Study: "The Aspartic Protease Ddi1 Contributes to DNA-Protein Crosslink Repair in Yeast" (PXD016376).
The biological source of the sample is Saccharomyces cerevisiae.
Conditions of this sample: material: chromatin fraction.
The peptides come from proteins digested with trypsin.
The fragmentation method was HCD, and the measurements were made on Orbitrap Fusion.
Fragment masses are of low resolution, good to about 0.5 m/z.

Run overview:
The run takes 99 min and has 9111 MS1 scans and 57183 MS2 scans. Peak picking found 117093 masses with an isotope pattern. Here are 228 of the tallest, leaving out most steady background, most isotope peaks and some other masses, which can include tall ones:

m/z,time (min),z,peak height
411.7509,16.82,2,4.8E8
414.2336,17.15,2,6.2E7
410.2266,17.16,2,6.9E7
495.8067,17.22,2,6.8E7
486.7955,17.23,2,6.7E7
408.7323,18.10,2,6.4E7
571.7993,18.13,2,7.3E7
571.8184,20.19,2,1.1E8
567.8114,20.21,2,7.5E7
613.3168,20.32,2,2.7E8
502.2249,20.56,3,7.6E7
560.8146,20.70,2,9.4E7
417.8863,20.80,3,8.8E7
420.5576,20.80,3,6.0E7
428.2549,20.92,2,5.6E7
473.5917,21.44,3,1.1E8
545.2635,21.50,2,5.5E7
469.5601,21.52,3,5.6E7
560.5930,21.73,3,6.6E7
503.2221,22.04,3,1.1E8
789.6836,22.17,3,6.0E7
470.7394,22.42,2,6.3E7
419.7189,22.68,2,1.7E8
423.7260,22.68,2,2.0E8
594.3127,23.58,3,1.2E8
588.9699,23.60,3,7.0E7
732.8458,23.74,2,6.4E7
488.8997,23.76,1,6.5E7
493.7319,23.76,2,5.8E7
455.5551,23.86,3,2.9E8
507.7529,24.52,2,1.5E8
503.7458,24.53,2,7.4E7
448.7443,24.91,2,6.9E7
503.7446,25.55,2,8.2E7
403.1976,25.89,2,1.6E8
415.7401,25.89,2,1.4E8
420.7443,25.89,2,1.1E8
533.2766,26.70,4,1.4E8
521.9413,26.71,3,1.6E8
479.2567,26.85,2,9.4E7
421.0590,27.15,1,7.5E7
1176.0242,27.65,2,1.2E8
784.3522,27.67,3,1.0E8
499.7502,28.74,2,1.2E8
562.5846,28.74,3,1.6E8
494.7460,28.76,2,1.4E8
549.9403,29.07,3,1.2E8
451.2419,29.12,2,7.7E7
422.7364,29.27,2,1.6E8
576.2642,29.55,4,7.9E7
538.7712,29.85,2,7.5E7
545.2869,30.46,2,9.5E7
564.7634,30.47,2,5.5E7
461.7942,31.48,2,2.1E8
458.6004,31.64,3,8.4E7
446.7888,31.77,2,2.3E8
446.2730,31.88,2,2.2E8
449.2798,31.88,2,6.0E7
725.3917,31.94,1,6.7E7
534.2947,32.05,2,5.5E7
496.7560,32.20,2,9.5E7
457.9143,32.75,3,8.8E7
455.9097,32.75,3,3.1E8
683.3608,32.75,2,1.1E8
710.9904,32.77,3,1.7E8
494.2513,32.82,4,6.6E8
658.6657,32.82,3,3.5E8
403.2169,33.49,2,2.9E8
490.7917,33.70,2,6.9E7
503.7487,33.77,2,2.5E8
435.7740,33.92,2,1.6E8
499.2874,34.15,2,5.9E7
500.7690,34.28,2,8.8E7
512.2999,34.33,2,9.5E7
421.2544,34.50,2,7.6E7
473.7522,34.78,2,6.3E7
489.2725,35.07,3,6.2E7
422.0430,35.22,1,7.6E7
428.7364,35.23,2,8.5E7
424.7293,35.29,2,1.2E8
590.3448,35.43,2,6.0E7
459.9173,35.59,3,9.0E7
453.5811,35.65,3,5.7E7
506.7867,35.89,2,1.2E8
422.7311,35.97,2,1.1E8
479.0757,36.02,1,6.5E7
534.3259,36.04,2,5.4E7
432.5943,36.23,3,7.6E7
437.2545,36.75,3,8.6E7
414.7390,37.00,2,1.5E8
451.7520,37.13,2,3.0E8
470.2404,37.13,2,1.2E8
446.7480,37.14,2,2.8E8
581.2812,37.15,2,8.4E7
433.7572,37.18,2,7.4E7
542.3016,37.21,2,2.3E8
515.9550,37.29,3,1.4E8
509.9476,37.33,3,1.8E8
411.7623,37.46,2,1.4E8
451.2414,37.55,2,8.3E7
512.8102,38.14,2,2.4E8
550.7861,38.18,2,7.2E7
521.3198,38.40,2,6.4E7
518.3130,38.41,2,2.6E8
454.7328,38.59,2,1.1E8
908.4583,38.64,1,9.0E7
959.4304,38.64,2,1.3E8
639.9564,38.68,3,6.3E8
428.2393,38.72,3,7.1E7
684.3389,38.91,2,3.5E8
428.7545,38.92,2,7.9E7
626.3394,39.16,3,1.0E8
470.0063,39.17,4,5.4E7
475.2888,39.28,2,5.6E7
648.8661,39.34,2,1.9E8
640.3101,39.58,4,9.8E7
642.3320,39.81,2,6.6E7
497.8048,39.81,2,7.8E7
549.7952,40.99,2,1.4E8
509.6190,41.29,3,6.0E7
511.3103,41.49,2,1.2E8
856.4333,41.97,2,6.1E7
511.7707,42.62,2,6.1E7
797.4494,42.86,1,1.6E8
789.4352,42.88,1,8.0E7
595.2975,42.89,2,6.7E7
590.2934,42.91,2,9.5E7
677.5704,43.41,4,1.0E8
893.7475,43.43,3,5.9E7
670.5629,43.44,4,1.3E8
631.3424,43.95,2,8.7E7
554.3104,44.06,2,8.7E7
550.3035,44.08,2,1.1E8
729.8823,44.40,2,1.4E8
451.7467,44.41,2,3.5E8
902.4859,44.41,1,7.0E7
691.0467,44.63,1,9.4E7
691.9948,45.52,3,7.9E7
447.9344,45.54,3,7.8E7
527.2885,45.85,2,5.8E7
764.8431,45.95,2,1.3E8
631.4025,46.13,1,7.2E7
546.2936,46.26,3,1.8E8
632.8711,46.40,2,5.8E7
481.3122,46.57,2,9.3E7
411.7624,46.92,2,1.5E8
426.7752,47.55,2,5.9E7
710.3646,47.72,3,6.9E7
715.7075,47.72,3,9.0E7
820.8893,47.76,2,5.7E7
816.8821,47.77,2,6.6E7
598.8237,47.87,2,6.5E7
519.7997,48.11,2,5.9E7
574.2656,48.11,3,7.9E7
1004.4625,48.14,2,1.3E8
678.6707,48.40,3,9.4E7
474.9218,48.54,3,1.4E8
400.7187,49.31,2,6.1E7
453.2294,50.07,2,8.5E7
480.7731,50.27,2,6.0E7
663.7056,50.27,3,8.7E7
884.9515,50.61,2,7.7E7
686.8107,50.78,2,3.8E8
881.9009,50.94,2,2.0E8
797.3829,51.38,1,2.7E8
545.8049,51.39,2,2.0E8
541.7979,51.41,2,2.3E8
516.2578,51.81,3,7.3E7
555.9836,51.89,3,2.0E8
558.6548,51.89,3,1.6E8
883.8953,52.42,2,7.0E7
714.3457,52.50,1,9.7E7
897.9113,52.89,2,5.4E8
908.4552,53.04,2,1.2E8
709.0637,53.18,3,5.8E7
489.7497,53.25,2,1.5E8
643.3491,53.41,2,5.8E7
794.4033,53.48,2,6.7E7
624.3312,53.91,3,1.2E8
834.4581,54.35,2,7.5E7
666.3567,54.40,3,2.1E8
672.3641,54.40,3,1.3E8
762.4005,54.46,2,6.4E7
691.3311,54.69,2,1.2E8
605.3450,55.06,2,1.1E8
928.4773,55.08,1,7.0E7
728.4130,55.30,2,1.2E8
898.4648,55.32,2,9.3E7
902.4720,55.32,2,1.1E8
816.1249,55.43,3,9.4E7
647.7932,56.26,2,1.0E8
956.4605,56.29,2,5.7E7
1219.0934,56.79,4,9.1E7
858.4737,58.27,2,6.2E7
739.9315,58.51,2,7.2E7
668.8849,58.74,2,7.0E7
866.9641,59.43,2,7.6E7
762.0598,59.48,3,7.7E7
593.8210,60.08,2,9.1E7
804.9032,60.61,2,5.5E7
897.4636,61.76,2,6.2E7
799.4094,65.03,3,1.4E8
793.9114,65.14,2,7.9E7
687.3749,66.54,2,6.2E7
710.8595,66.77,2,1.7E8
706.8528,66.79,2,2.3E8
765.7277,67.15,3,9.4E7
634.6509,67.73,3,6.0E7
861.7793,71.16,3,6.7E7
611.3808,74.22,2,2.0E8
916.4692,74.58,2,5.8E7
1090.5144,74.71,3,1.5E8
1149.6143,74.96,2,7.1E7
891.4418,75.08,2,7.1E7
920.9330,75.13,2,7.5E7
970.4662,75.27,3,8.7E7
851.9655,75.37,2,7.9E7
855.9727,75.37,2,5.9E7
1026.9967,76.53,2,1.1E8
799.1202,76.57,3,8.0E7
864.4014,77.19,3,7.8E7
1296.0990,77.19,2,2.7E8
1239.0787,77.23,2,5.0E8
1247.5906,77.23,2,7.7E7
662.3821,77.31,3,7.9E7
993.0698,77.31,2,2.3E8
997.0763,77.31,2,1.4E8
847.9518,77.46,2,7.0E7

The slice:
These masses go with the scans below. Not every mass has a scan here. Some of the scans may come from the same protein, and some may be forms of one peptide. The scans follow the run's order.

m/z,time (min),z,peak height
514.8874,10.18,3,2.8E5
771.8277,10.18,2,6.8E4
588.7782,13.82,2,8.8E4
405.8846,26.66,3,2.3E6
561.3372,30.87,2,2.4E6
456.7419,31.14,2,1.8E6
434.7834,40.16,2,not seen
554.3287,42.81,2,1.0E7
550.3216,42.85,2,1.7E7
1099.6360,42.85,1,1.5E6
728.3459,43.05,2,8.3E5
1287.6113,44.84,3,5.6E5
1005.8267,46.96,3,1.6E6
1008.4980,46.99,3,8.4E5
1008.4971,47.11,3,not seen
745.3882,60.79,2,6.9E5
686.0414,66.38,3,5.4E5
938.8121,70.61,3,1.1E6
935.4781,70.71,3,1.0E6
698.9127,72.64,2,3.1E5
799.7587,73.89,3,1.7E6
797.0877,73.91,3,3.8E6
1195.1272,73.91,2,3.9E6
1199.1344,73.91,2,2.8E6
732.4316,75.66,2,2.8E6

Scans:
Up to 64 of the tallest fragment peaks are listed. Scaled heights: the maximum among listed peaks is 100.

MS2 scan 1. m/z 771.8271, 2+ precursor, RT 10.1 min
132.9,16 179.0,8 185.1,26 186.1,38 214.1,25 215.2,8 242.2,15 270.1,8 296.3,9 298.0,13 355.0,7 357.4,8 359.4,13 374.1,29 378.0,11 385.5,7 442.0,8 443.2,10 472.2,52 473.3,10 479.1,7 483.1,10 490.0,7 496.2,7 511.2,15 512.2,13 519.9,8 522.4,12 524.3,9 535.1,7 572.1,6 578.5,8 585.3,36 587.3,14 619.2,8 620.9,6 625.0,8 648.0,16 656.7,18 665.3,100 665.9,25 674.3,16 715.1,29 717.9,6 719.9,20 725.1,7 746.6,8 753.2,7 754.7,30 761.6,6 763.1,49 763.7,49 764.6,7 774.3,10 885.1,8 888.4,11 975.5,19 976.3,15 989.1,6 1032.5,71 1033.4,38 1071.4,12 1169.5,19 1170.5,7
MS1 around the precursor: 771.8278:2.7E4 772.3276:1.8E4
Peak labels:
y1: 185.1
y4: 472.2
y5: 587.3
y8: 888.4
y9: 975.5
y10: 1032.5
y11: 1169.5
y11++: 585.3
y12++: 665.3
y13++: 715.1
b2: 214.1
b3: 374.1
b4: 511.2
b10: 1071.4
b7-NH3: 753.2
a2: 186.1
prec-H2O++: 763.1
prec-NH3++: 763.7
y4 iso1: 473.3
y10 iso1: 1033.4
y11 iso1: 1170.5
Ranking:
- NVC(cam)HGSDSVDSAER(+10) [very strong]
Source protein: Nucleoside diphosphate kinase (YNK1, P36010)

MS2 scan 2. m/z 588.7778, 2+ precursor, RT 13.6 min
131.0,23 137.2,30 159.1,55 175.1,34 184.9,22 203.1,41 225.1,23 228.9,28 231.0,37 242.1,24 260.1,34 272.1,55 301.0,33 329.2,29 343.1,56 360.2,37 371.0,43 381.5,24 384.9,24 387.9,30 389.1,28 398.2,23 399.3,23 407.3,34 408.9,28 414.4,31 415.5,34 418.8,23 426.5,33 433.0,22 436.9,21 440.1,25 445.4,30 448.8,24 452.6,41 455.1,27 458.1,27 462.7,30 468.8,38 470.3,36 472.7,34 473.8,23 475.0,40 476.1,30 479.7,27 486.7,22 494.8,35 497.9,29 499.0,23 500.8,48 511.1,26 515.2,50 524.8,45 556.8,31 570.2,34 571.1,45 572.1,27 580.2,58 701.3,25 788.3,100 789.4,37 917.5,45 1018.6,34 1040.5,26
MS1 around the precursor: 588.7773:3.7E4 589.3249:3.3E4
Peak labels:
y1: 175.1
y2: 272.1
y4: 515.2
y6: 701.3
y7: 788.3
y8: 917.5
y9: 1018.6
b2: 159.1
b3: 260.1
b4: 389.1
b3-H2O: 242.1
b5-H2O: 458.1
a2: 131.0
y7 iso1: 789.4
Ranking:
- SATESSVNEPR [very strong]
Source protein: Probable serine/threonine-protein kinase HSL1 (HSL1, P34244)

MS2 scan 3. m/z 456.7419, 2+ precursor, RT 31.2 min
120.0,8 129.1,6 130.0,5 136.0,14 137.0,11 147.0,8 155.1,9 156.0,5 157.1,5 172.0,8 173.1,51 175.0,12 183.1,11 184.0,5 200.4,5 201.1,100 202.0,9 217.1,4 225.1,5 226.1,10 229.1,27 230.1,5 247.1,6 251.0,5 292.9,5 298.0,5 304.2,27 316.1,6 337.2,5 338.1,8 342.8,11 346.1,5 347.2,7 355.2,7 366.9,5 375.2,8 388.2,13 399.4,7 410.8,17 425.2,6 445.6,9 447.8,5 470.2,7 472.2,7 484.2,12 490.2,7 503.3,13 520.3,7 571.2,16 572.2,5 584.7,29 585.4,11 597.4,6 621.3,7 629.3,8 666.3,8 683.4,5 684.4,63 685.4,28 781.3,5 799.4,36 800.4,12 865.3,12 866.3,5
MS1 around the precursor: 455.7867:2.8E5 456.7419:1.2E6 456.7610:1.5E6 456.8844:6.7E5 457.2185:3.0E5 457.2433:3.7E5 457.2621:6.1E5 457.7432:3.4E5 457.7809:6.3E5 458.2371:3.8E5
Peak labels:
y1: 155.1
y2: 226.1
y3: 355.2
y4: 470.2
y5: 571.2
y6: 684.4
y6++: 342.8
y7: 799.4
b2: 229.1
y3-H2O: 337.2
y3-NH3: 338.1
y6-H2O: 666.3
y7-H2O: 781.3
b4-H2O: 425.2
a2: 201.1
prec-H2O++: 447.8
y5 iso1: 572.2
y6 iso1: 685.4
y7 iso1: 800.4
Ranking:
- IDLTDEAK(+8) [very strong]
Source protein: Heat shock protein 78, mitochondrial (HSP78, P33416)

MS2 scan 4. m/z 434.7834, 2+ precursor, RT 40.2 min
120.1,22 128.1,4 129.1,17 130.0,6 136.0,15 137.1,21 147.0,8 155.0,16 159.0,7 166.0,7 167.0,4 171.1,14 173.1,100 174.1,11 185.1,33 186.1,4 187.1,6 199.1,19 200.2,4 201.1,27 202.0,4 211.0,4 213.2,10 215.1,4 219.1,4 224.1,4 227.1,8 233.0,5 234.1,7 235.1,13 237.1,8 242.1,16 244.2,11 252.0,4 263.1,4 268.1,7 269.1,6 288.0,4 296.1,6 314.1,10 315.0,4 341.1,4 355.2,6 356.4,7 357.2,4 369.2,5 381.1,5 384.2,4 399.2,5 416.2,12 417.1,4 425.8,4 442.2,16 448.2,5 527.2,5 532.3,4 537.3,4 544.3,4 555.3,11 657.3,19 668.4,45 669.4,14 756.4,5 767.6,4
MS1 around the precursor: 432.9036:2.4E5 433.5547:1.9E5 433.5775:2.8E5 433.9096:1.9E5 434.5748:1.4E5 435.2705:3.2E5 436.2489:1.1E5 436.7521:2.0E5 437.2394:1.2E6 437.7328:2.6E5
Peak labels:
y1: 155.0
y2: 242.1
y3: 355.2
y4: 442.2
y5: 555.3
y6: 668.4
b2: 201.1
b3: 314.1
y1-H2O: 137.1
y2-H2O: 224.1
y5-H2O: 537.3
b3-H2O: 296.1
a2: 173.1
y6 iso1: 669.4
Ranking:
- TVLISLSK(+8) [very strong]
Source protein: DNA ligase 1 (CDC9, P04819)

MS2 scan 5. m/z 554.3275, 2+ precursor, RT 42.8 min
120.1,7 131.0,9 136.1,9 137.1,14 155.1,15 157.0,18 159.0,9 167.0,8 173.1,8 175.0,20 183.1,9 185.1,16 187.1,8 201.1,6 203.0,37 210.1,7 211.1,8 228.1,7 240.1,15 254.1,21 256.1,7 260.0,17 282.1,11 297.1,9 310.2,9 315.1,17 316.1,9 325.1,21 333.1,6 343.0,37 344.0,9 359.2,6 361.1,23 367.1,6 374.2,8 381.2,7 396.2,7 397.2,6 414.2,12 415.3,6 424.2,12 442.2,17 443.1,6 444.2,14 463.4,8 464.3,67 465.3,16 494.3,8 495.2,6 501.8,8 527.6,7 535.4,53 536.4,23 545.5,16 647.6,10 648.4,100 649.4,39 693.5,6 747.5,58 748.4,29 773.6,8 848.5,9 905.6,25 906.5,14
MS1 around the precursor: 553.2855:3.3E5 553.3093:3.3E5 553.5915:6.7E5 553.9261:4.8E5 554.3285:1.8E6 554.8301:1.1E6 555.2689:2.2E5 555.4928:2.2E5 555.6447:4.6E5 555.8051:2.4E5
Peak labels:
y1: 155.1
y2: 254.1
y3: 367.1
y4: 464.3
y5: 535.4
y6: 648.4
y7: 747.5
y7++: 374.2
y8: 848.5
y9: 905.6
b2: 203.0
b3: 260.0
b4: 361.1
y1-H2O: 137.1
y10-H2O++: 501.8
b2-H2O: 185.1
b4-H2O: 343.0
b5-H2O: 442.2
a2: 175.0
a4: 333.1
prec-H2O++: 545.5
b5-H2O iso1: 443.1
y4 iso1: 465.3
y5 iso1: 536.4
y6 iso1: 649.4
y7 iso1: 748.4
y9 iso1: 906.5
Ranking:
- SDGTVLAPIVK(+8) [very strong]
Source protein: Transposon Ty1-ER1 Gag-Pol polyprotein (TY1B-ER1, Q03612) (or a close relative)

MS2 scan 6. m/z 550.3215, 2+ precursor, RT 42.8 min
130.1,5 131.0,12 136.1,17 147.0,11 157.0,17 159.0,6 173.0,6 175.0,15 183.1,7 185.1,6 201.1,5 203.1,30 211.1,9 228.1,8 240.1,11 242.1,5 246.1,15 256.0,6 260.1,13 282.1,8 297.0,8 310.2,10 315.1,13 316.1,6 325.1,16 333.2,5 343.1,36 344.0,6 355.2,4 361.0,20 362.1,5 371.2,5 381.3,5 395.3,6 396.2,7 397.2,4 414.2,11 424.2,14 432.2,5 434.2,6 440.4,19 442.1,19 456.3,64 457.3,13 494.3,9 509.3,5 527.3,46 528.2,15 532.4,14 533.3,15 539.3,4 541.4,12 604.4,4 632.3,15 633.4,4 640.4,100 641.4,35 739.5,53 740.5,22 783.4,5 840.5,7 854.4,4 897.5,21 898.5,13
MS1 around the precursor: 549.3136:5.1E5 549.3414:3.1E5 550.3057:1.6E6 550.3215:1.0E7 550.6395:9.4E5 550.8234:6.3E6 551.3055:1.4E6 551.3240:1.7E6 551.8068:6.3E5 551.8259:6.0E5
Relative to scan 5, this peptide measures about 8.01 Da lighter. The peaks in common include that scan's b2, b3 and b4. Moved by the same mass: scan 5's y1 to 147.0, y2 to 246.1, y4 to 456.3, y5 to 527.3, y6 to 640.4.
Peak labels:
y1: 147.0
y2: 246.1
y4: 456.3
y5: 527.3
y6: 640.4
y7: 739.5
y8: 840.5
y9: 897.5
b2: 203.1
b3: 260.1
b4: 361.0
b9: 854.4
y1-NH3: 130.1
y2-H2O: 228.1
y5-H2O: 509.3
y9-H2O++: 440.4
b2-H2O: 185.1
b3-H2O: 242.1
b4-H2O: 343.1
b5-H2O: 442.1
a2: 175.0
a4: 333.2
a5: 432.2
prec-H2O++: 541.4
b4 iso1: 362.1
y4 iso1: 457.3
y5 iso1: 528.2
y6 iso1: 641.4
y7 iso1: 740.5
y9 iso1: 898.5
Ranking:
- SDGTVLAPIVK [very strong]
Source protein: Transposon Ty1-ER1 Gag-Pol polyprotein (TY1B-ER1, Q03612) (or a close relative)

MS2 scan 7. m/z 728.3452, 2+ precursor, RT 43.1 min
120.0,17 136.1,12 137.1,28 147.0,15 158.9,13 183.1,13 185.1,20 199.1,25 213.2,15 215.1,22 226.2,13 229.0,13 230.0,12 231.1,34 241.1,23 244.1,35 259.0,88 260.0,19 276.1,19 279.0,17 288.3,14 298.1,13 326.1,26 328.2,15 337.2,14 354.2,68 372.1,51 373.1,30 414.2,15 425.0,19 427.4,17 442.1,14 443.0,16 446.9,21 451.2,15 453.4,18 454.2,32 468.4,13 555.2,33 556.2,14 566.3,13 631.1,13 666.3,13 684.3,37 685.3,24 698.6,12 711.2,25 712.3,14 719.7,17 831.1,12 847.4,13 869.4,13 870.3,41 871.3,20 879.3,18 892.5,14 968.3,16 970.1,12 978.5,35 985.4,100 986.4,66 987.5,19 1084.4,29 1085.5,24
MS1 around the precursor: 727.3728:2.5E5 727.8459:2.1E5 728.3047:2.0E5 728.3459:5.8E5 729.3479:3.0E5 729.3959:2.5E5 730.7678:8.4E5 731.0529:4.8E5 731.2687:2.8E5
Peak labels:
y2: 226.2
y3: 354.2
y5: 555.2
y6: 684.3
y7: 870.3
y8: 985.4
b2: 259.0
b3: 372.1
y1-H2O: 137.1
y4-NH3: 451.2
y6-H2O: 666.3
b2-H2O: 241.1
a2: 231.1
y9 or b9-H2O: 1084.4
imm. W: 158.9
y5 iso1: 556.2
y7 iso1: 871.3
y8 iso1: 986.4
Ranking:
- EELVDWESNQAK(+8) [very strong]
Source protein: Nucleoside diphosphate kinase (YNK1, P36010)

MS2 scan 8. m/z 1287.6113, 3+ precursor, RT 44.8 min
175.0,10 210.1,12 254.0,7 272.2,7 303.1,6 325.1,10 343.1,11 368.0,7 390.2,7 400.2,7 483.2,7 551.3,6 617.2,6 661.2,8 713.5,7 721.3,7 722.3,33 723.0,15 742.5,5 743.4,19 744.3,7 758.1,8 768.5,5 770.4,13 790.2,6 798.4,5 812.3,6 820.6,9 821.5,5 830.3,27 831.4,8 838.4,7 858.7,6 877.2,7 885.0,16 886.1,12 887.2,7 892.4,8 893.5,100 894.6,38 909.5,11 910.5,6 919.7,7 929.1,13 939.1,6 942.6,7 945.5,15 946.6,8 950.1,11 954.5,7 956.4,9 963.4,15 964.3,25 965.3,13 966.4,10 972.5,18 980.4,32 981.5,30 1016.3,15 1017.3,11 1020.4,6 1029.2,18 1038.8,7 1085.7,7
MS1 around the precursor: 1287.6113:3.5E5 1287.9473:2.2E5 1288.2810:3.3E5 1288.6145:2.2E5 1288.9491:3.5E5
Peak labels:
y1: 175.0
y2: 303.1
y3: 390.2
y6: 743.4
y7: 830.3
y8: 945.5
y9: 1016.3
y18++: 893.5
y19++: 950.1
b4: 400.2
b8: 838.4
b9: 909.5
b10: 980.4
y7-H2O: 812.3
b5-H2O: 483.2
b7-H2O: 721.3
b9-NH3: 892.4
b10-NH3: 963.4
b19-H2O++: 929.1
b20-H2O++: 972.5
b21-H2O++: 1029.2
y14++ or b7-NH3: 722.3
y6 iso1: 744.3
y7 iso1: 831.4
b9 iso1: 910.5
y8 iso1: 946.6
y9 iso1: 1017.3
Ranking:
- QTAVTHTVAAPSSMGSNFSSIPSSAPSSGVADSPQQSQR as its M+1 isotope [strong]
Source protein: DNA ligase 1 (CDC9, P04819)

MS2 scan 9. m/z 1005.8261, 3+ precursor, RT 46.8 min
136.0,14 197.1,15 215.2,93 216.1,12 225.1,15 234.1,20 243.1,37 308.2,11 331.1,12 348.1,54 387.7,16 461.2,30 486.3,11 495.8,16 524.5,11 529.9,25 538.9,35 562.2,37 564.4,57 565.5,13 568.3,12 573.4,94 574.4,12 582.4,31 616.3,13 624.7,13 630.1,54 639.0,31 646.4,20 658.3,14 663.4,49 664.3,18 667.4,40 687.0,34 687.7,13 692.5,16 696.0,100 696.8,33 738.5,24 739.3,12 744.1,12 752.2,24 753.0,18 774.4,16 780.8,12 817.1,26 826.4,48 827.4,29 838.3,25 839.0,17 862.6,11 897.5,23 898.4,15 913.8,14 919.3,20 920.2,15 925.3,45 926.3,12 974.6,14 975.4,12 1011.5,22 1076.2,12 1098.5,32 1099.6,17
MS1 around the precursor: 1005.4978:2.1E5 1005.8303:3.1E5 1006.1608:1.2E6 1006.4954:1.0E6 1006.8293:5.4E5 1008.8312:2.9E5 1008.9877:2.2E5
Peak labels:
y2: 234.1
y3: 348.1
y4: 461.2
y5: 562.2
y6: 663.4
y7: 826.4
y8: 897.5
y9: 1011.5
y10: 1098.5
y13++: 692.5
y27+++: 925.3
b2: 243.1
b11++: 616.3
b16++: 817.1
y3-NH3: 331.1
b2-H2O: 225.1
a2: 215.2
b6-H2O or y6-NH3: 646.4
imm. Y: 136.0
y7 iso1: 827.4
y8 iso1: 898.4
Ranking:
- ELPPINSHQTNSSLGGIGDSNAYTTINSK [strong]
Source protein: Transposon Ty1-ER1 Gag-Pol polyprotein (TY1B-ER1, Q03612) (or a close relative)

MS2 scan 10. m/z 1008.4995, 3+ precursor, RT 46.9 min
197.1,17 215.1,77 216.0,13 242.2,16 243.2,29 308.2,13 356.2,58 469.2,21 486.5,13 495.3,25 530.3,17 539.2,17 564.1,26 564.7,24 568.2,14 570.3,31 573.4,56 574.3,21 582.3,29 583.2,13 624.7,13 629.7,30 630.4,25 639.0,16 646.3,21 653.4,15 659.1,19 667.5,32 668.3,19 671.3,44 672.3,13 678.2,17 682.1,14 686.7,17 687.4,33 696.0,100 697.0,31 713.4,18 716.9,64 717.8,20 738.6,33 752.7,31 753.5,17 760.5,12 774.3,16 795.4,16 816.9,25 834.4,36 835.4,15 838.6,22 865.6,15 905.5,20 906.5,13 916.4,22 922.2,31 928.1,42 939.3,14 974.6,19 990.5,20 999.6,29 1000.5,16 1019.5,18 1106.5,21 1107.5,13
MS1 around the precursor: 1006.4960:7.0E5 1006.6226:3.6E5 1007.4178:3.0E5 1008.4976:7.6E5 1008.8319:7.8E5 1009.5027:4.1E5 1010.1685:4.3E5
Against scan 9, this peptide measures about 8.02 Da heavier. Shared peaks include that scan's b2 and b16++. Shifted by that mass: scan 9's y2 to 242.2, y3 to 356.2, y4 to 469.2, y5 to 570.3, y6 to 671.3.
Peak labels:
y2: 242.2
y3: 356.2
y4: 469.2
y5: 570.3
y6: 671.3
y7: 834.4
y8: 905.5
y9: 1019.5
y10: 1106.5
y27+++: 928.1
b2: 243.2
b16++: 816.9
y6-H2O: 653.4
b6-H2O: 646.3
a2: 215.1
y6 iso1: 672.3
y7 iso1: 835.4
y8 iso1: 906.5
y10 iso1: 1107.5
Ranking:
- ELPPINSHQTNSSLGGIGDSNAYTTINSK(+8) [strong]
Source protein: Transposon Ty1-ER1 Gag-Pol polyprotein (TY1B-ER1, Q03612) (or a close relative)

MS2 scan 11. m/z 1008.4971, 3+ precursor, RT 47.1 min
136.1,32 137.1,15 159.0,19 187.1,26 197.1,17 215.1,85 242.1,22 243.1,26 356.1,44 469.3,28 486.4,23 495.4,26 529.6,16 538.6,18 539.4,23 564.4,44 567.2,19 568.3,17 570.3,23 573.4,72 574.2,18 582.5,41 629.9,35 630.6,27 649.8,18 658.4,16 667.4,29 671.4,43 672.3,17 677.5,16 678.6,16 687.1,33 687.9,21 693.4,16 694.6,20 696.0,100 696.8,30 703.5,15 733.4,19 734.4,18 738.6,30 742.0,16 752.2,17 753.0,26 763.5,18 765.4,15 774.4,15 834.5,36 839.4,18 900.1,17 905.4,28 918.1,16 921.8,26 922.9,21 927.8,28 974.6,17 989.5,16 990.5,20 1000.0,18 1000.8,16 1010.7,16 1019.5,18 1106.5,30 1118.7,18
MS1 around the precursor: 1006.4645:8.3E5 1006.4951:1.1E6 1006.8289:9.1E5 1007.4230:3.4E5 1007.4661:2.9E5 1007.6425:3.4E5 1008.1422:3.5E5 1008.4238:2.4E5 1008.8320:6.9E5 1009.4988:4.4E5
Same precursor as scan 10 and at about the same time. Shared peaks include scan 10's y3, y4, y5, y6, y7, y8, y9 and y10.
Peak labels:
y2: 242.1
y3: 356.1
y4: 469.3
y5: 570.3
y6: 671.4
y7: 834.5
y8: 905.4
y9: 1019.5
y10: 1106.5
b2: 243.1
b13++: 703.5
b7-H2O: 733.4
a2: 215.1
imm. Y: 136.1
y6 iso1: 672.3
Ranking:
- ELPPINSHQTNSSLGGIGDSNAYTTINSK(+8) [strong]
Source protein: Transposon Ty1-ER1 Gag-Pol polyprotein (TY1B-ER1, Q03612) (or a close relative)

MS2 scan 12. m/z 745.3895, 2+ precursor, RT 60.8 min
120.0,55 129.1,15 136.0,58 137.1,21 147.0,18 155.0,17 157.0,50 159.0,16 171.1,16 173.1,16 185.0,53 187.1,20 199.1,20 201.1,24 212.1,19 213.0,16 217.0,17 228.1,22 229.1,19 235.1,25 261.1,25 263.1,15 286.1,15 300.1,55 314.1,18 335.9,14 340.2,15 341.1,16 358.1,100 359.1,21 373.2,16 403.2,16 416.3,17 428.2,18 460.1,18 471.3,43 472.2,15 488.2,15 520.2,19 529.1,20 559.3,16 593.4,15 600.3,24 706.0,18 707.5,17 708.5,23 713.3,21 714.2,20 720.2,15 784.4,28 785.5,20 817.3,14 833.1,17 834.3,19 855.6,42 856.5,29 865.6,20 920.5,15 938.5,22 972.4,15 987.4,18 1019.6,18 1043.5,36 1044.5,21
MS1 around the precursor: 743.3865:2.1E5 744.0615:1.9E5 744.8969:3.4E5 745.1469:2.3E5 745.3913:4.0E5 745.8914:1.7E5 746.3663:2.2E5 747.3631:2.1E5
Peak labels:
y1: 147.0
y2: 261.1
y3: 358.1
y4: 471.3
y5: 600.3
y6: 713.3
y7: 784.4
y8: 855.6
y8++: 428.2
y10: 1043.5
b2: 185.0
b3: 300.1
b10: 1019.6
y1-H2O: 129.1
y3-H2O: 340.2
y3-NH3: 341.1
a2: 157.0
imm. F: 120.0
y3 iso1: 359.1
y4 iso1: 472.2
y8 iso1: 856.5
y10 iso1: 1044.5
Ranking:
- IADFGMAALELPNK [very strong]
Source protein: Probable serine/threonine-protein kinase HSL1 (HSL1, P34244)

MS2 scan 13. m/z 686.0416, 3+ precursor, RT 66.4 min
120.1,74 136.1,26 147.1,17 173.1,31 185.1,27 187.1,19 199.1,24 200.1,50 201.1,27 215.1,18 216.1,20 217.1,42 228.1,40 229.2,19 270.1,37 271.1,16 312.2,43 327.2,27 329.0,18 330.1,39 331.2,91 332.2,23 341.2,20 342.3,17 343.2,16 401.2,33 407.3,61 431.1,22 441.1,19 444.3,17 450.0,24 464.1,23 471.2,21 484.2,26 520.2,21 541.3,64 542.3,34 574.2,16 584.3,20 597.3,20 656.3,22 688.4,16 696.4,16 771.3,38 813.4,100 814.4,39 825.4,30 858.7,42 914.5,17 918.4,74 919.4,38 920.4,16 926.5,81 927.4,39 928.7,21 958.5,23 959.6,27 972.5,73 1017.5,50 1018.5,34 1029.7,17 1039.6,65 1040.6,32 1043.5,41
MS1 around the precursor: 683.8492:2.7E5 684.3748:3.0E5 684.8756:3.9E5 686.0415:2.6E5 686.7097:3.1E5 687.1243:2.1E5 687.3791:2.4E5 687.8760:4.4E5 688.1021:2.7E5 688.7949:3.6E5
Peak labels:
y1: 147.1
y3: 331.2
y4: 444.3
y5: 541.3
y6: 656.3
y7: 771.3
y8: 918.4
y9: 1017.5
b4: 471.2
b5: 584.3
b7: 813.4
b7++: 407.3
b8: 926.5
b9: 1039.6
b9++: 520.2
a2 or y2-H2O: 216.1
imm. F: 120.1
b7 iso1: 814.4
y8 iso1: 919.4
b8 iso1: 927.4
y9 iso1: 1018.5
b9 iso1: 1040.6
Ranking:
- RSLNLNDLLVFDDPLPSK [very strong]
Source protein: Probable serine/threonine-protein kinase HSL1 (HSL1, P34244)

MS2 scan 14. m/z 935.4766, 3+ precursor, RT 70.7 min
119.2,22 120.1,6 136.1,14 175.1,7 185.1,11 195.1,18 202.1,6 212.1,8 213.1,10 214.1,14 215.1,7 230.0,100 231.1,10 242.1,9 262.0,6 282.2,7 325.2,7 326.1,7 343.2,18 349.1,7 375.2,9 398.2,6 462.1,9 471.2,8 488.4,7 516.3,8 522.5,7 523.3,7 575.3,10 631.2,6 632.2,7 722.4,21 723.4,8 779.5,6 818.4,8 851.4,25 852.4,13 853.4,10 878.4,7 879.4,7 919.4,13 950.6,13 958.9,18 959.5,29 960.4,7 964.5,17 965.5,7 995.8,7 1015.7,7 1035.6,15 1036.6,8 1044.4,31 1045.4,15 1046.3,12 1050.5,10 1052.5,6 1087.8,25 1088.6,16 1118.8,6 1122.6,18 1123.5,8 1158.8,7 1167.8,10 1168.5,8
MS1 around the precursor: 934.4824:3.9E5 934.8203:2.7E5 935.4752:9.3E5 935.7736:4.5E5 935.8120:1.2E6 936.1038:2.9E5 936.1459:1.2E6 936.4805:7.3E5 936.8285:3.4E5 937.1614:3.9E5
Peak labels:
y1: 175.1
y4: 488.4
y5: 575.3
y6: 722.4
y7: 851.4
y8: 964.5
y9: 1035.6
y10: 1122.6
y16++: 958.9
y17++: 1015.7
y18++: 1044.4
y19++: 1087.8
y20++: 1167.8
b2: 230.0
b3: 343.2
b4: 471.2
b5: 631.2
b2-H2O: 212.1
b2-NH3: 213.1
b3-H2O: 325.2
a2: 202.1
y6 iso1: 723.4
y7 iso1: 852.4
y8 iso1: 965.5
y9 iso1: 1036.6
y10 iso1: 1123.5
Ranking:
- TQLQC(cam)SGLPNHLWFSAIEFSTIVR [very strong]
Source protein: Transposon Ty1-ER1 Gag-Pol polyprotein (TY1B-ER1, Q03612) (or a close relative)

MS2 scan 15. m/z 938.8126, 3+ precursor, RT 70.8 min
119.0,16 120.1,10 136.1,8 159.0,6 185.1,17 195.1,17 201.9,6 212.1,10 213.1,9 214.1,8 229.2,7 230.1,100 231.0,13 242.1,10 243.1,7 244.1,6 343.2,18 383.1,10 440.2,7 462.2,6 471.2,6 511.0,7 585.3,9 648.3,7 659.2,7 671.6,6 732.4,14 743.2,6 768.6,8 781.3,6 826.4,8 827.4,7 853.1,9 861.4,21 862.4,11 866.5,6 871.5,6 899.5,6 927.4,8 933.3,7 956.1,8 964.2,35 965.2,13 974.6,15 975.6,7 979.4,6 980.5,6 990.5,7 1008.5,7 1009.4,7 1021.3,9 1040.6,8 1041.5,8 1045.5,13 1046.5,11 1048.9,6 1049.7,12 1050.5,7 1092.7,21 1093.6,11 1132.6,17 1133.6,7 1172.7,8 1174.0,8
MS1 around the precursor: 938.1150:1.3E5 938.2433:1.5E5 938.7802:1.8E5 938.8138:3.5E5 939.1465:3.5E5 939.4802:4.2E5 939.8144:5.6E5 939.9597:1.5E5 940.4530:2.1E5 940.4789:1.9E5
Compared with scan 14, the neutral mass is about 10.01 Da heavier. Recurring here: scan 14's b2, b3 and b4. Moved by the same mass: scan 14's y1 to 185.1, y5 to 585.3, y6 to 732.4, y7 to 861.4, y8 to 974.6.
Peak labels:
y1: 185.1
y5: 585.3
y6: 732.4
y7: 861.4
y8: 974.6
y9: 1045.5
y10: 1132.6
y16++: 964.2
y19++: 1092.7
y20++: 1172.7
b2: 230.1
b3: 343.2
b4: 471.2
b2-H2O: 212.1
imm. F: 120.1
imm. W: 159.0
y7 iso1: 862.4
y8 iso1: 975.6
y10 iso1: 1133.6
Ranking:
- TQLQC(cam)SGLPNHLWFSAIEFSTIVR(+10) [very strong]
Source protein: Transposon Ty1-ER1 Gag-Pol polyprotein (TY1B-ER1, Q03612) (or a close relative)

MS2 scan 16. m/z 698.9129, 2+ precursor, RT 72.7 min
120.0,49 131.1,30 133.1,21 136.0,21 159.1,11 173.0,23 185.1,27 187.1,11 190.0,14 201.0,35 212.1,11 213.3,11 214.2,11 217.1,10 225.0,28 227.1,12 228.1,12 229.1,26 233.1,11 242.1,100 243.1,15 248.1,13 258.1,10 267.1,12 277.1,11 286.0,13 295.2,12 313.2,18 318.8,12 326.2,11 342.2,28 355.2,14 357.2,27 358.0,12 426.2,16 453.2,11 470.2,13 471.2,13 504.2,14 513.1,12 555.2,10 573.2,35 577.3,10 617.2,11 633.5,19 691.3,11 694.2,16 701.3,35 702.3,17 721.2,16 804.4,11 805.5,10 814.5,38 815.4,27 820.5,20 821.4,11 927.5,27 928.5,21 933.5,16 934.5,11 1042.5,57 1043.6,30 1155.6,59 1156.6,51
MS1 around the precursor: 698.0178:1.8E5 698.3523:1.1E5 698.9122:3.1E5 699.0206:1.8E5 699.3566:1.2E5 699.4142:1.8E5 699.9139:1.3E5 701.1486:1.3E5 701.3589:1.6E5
Peak labels:
y1: 185.1
y2: 313.2
y3: 426.2
y4: 573.2
y5: 701.3
y6: 814.5
y7: 927.5
y8: 1042.5
y9: 1155.6
b2: 242.1
b3: 355.2
b4: 470.2
y2-H2O: 295.2
b2-NH3: 225.0
b4-NH3: 453.2
imm. F: 120.0
y5 iso1: 702.3
y8 iso1: 1043.6
y9 iso1: 1156.6
Ranking:
- LQLDLLQFIQR(+10) [very strong]
Source protein: DNA polymerase delta catalytic subunit (POL3, P15436)

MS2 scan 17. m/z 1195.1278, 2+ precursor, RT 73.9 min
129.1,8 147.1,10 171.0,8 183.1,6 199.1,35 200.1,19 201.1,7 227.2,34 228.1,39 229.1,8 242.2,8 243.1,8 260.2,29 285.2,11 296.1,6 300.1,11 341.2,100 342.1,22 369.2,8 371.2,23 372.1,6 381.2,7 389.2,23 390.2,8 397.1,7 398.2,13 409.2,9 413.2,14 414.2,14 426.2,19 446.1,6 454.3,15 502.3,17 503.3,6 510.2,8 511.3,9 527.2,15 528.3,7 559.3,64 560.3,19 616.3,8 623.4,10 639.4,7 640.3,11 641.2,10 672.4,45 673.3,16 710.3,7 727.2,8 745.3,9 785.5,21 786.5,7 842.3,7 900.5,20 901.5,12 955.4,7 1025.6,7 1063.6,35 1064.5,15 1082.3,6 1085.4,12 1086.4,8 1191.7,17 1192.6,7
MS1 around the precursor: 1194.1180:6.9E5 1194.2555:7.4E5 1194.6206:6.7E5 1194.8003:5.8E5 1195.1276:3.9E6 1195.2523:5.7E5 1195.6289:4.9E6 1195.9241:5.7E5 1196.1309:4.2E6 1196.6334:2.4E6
Peak labels:
y1: 147.1
y2: 260.2
y3: 389.2
y4: 502.3
y5: 559.3
y6: 672.4
y7: 785.5
y8: 900.5
y9: 1063.6
y10: 1191.7
b2: 227.2
b3: 341.2
b4: 454.3
b5: 511.3
b6: 640.3
b8: 842.3
b10: 1085.4
y1-H2O: 129.1
y2-H2O: 242.2
y3-H2O: 371.2
b6-NH3: 623.4
b7-NH3: 710.3
a2: 199.1
a4: 426.2
y3 iso1: 390.2
y4 iso1: 503.3
y5 iso1: 560.3
y6 iso1: 673.3
y7 iso1: 786.5
y8 iso1: 901.5
y9 iso1: 1064.5
b10 iso1: 1086.4
y10 iso1: 1192.6
Ranking:
- IINLGESDNEIQYDILGLEIK [very strong]
Source protein: Transposon Ty1-ER1 Gag-Pol polyprotein (TY1B-ER1, Q03612) (or a close relative)

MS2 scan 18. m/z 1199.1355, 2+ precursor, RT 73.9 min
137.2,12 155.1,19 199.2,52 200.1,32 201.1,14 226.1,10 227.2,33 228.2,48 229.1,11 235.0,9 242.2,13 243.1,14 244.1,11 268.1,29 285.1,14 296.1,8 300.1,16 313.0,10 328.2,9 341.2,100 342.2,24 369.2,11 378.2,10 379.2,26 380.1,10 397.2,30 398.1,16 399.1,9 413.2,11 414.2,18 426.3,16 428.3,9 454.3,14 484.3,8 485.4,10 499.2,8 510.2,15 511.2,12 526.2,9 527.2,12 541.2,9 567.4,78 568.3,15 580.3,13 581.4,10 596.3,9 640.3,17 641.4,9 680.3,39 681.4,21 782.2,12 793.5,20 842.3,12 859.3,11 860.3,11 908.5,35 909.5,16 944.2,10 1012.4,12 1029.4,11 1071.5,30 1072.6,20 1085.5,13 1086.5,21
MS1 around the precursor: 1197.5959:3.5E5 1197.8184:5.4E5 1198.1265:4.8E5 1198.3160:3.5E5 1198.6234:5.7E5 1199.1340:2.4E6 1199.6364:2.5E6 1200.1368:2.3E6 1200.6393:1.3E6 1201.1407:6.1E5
Relative to scan 17, this peptide measures about 8.02 Da heavier. The peaks in common include that scan's b2, b3, b4, b6, b8 and b10. Shifted by that mass: scan 17's y1 to 155.1, y2 to 268.1, y3 to 397.2, y4 to 510.2, y5 to 567.4.
Peak labels:
y1: 155.1
y2: 268.1
y3: 397.2
y4: 510.2
y5: 567.4
y6: 680.3
y7: 793.5
y8: 908.5
y9: 1071.5
y16++: 944.2
b2: 227.2
b3: 341.2
b4: 454.3
b6: 640.3
b8: 842.3
b10: 1085.5
y1-H2O: 137.2
a2: 199.2
a4: 426.3
y5 iso1: 568.3
b6 iso1: 641.4
y6 iso1: 681.4
y8 iso1: 909.5
y9 iso1: 1072.6
Ranking:
- IINLGESDNEIQYDILGLEIK(+8) [very strong]
Source protein: Transposon Ty1-ER1 Gag-Pol polyprotein (TY1B-ER1, Q03612) (or a close relative)

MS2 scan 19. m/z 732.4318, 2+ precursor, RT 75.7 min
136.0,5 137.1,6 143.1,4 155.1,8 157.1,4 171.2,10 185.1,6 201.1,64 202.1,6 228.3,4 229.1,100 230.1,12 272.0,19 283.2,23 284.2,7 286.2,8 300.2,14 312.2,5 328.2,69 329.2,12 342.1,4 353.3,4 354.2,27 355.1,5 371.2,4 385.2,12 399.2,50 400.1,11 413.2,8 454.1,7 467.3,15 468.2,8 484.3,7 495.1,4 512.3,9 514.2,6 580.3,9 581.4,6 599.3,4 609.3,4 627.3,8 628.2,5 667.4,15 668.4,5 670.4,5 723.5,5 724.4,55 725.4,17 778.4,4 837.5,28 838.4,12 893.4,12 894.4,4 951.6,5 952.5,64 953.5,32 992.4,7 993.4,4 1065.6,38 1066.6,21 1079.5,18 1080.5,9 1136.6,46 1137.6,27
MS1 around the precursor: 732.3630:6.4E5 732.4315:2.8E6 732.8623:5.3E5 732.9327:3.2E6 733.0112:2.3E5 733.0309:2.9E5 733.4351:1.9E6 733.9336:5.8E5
Peak labels:
y1: 155.1
y3: 283.2
y4: 354.2
y5: 467.3
y6: 580.3
y7: 667.4
y8: 724.4
y9: 837.5
y10: 952.5
y11: 1065.6
y12: 1136.6
b2: 229.1
b3: 328.2
b4: 399.2
b5: 512.3
b6: 627.3
y1-H2O: 137.1
b6-H2O: 609.3
a2: 201.1
a3: 300.2
a4: 371.2
a5: 484.3
a6: 599.3
y4 iso1: 355.1
b4 iso1: 400.1
y7 iso1: 668.4
y8 iso1: 725.4
y9 iso1: 838.4
y10 iso1: 953.5
y11 iso1: 1066.6
y12 iso1: 1137.6
Ranking:
- DLVALDLGSLIAGAK(+8) [very strong]
Source protein: Heat shock protein 78, mitochondrial (HSP78, P33416)

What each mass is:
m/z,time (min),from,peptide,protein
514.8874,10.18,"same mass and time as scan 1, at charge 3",NVC(cam)HGSDSVDSAER(+10),YNK1
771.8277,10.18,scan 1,NVC(cam)HGSDSVDSAER(+10),YNK1
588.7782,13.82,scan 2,SATESSVNEPR,HSL1
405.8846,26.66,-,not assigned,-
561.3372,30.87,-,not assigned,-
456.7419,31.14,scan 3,IDLTDEAK(+8),HSP78
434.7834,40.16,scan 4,TVLISLSK(+8),CDC9
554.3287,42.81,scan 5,SDGTVLAPIVK(+8),TY1B-ER1 (or a close relative)
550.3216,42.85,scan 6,SDGTVLAPIVK,TY1B-ER1 (or a close relative)
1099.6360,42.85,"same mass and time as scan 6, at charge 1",SDGTVLAPIVK,TY1B-ER1 (or a close relative)
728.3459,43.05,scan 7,EELVDWESNQAK(+8),YNK1
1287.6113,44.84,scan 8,QTAVTHTVAAPSSMGSNFSSIPSSAPSSGVADSPQQSQR as its M+1 isotope,CDC9
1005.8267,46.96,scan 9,ELPPINSHQTNSSLGGIGDSNAYTTINSK,TY1B-ER1 (or a close relative)
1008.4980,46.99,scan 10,ELPPINSHQTNSSLGGIGDSNAYTTINSK(+8),TY1B-ER1 (or a close relative)
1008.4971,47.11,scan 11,ELPPINSHQTNSSLGGIGDSNAYTTINSK(+8),TY1B-ER1 (or a close relative)
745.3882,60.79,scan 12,IADFGMAALELPNK,HSL1
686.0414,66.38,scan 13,RSLNLNDLLVFDDPLPSK,HSL1
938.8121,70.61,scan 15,TQLQC(cam)SGLPNHLWFSAIEFSTIVR(+10),TY1B-ER1 (or a close relative)
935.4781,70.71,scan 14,TQLQC(cam)SGLPNHLWFSAIEFSTIVR,TY1B-ER1 (or a close relative)
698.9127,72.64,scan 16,LQLDLLQFIQR(+10),POL3
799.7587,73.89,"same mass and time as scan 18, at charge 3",IINLGESDNEIQYDILGLEIK(+8),TY1B-ER1 (or a close relative)
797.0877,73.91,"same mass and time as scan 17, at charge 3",IINLGESDNEIQYDILGLEIK,TY1B-ER1 (or a close relative)
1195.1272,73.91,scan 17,IINLGESDNEIQYDILGLEIK,TY1B-ER1 (or a close relative)
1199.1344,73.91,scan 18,IINLGESDNEIQYDILGLEIK(+8),TY1B-ER1 (or a close relative)
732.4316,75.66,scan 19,DLVALDLGSLIAGAK(+8),HSP78

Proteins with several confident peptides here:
- Scans 1 and 7: 2 peptides of Nucleoside diphosphate kinase (YNK1, P36010). These scans cover residues 116-129 and 138-149 of its 153 residues.
- Scans 2, 12 and 13: 3 peptides of Probable serine/threonine-protein kinase HSL1 (HSL1, P34244). These scans cover residues 256-269, 476-486 and 684-701 of its 1518 residues.
- Scans 3 and 19: 2 peptides of Heat shock protein 78, mitochondrial (HSP78, P33416). These scans cover residues 173-187 and 733-740 of its 811 residues.
- Scans 4 and 8: 2 peptides of DNA ligase 1 (CDC9, P04819). These scans cover residues 87-125 and 318-325 of its 755 residues.
- Scans 5, 6, 9, 10, 11, 14, 15, 17 and 18: 4 peptides of Transposon Ty1-ER1 Gag-Pol polyprotein (TY1B-ER1, Q03612). These scans cover residues 549-559, 784-807, 1150-1178 and 1454-1474 of its 1755 residues. Each could also come from a close relative.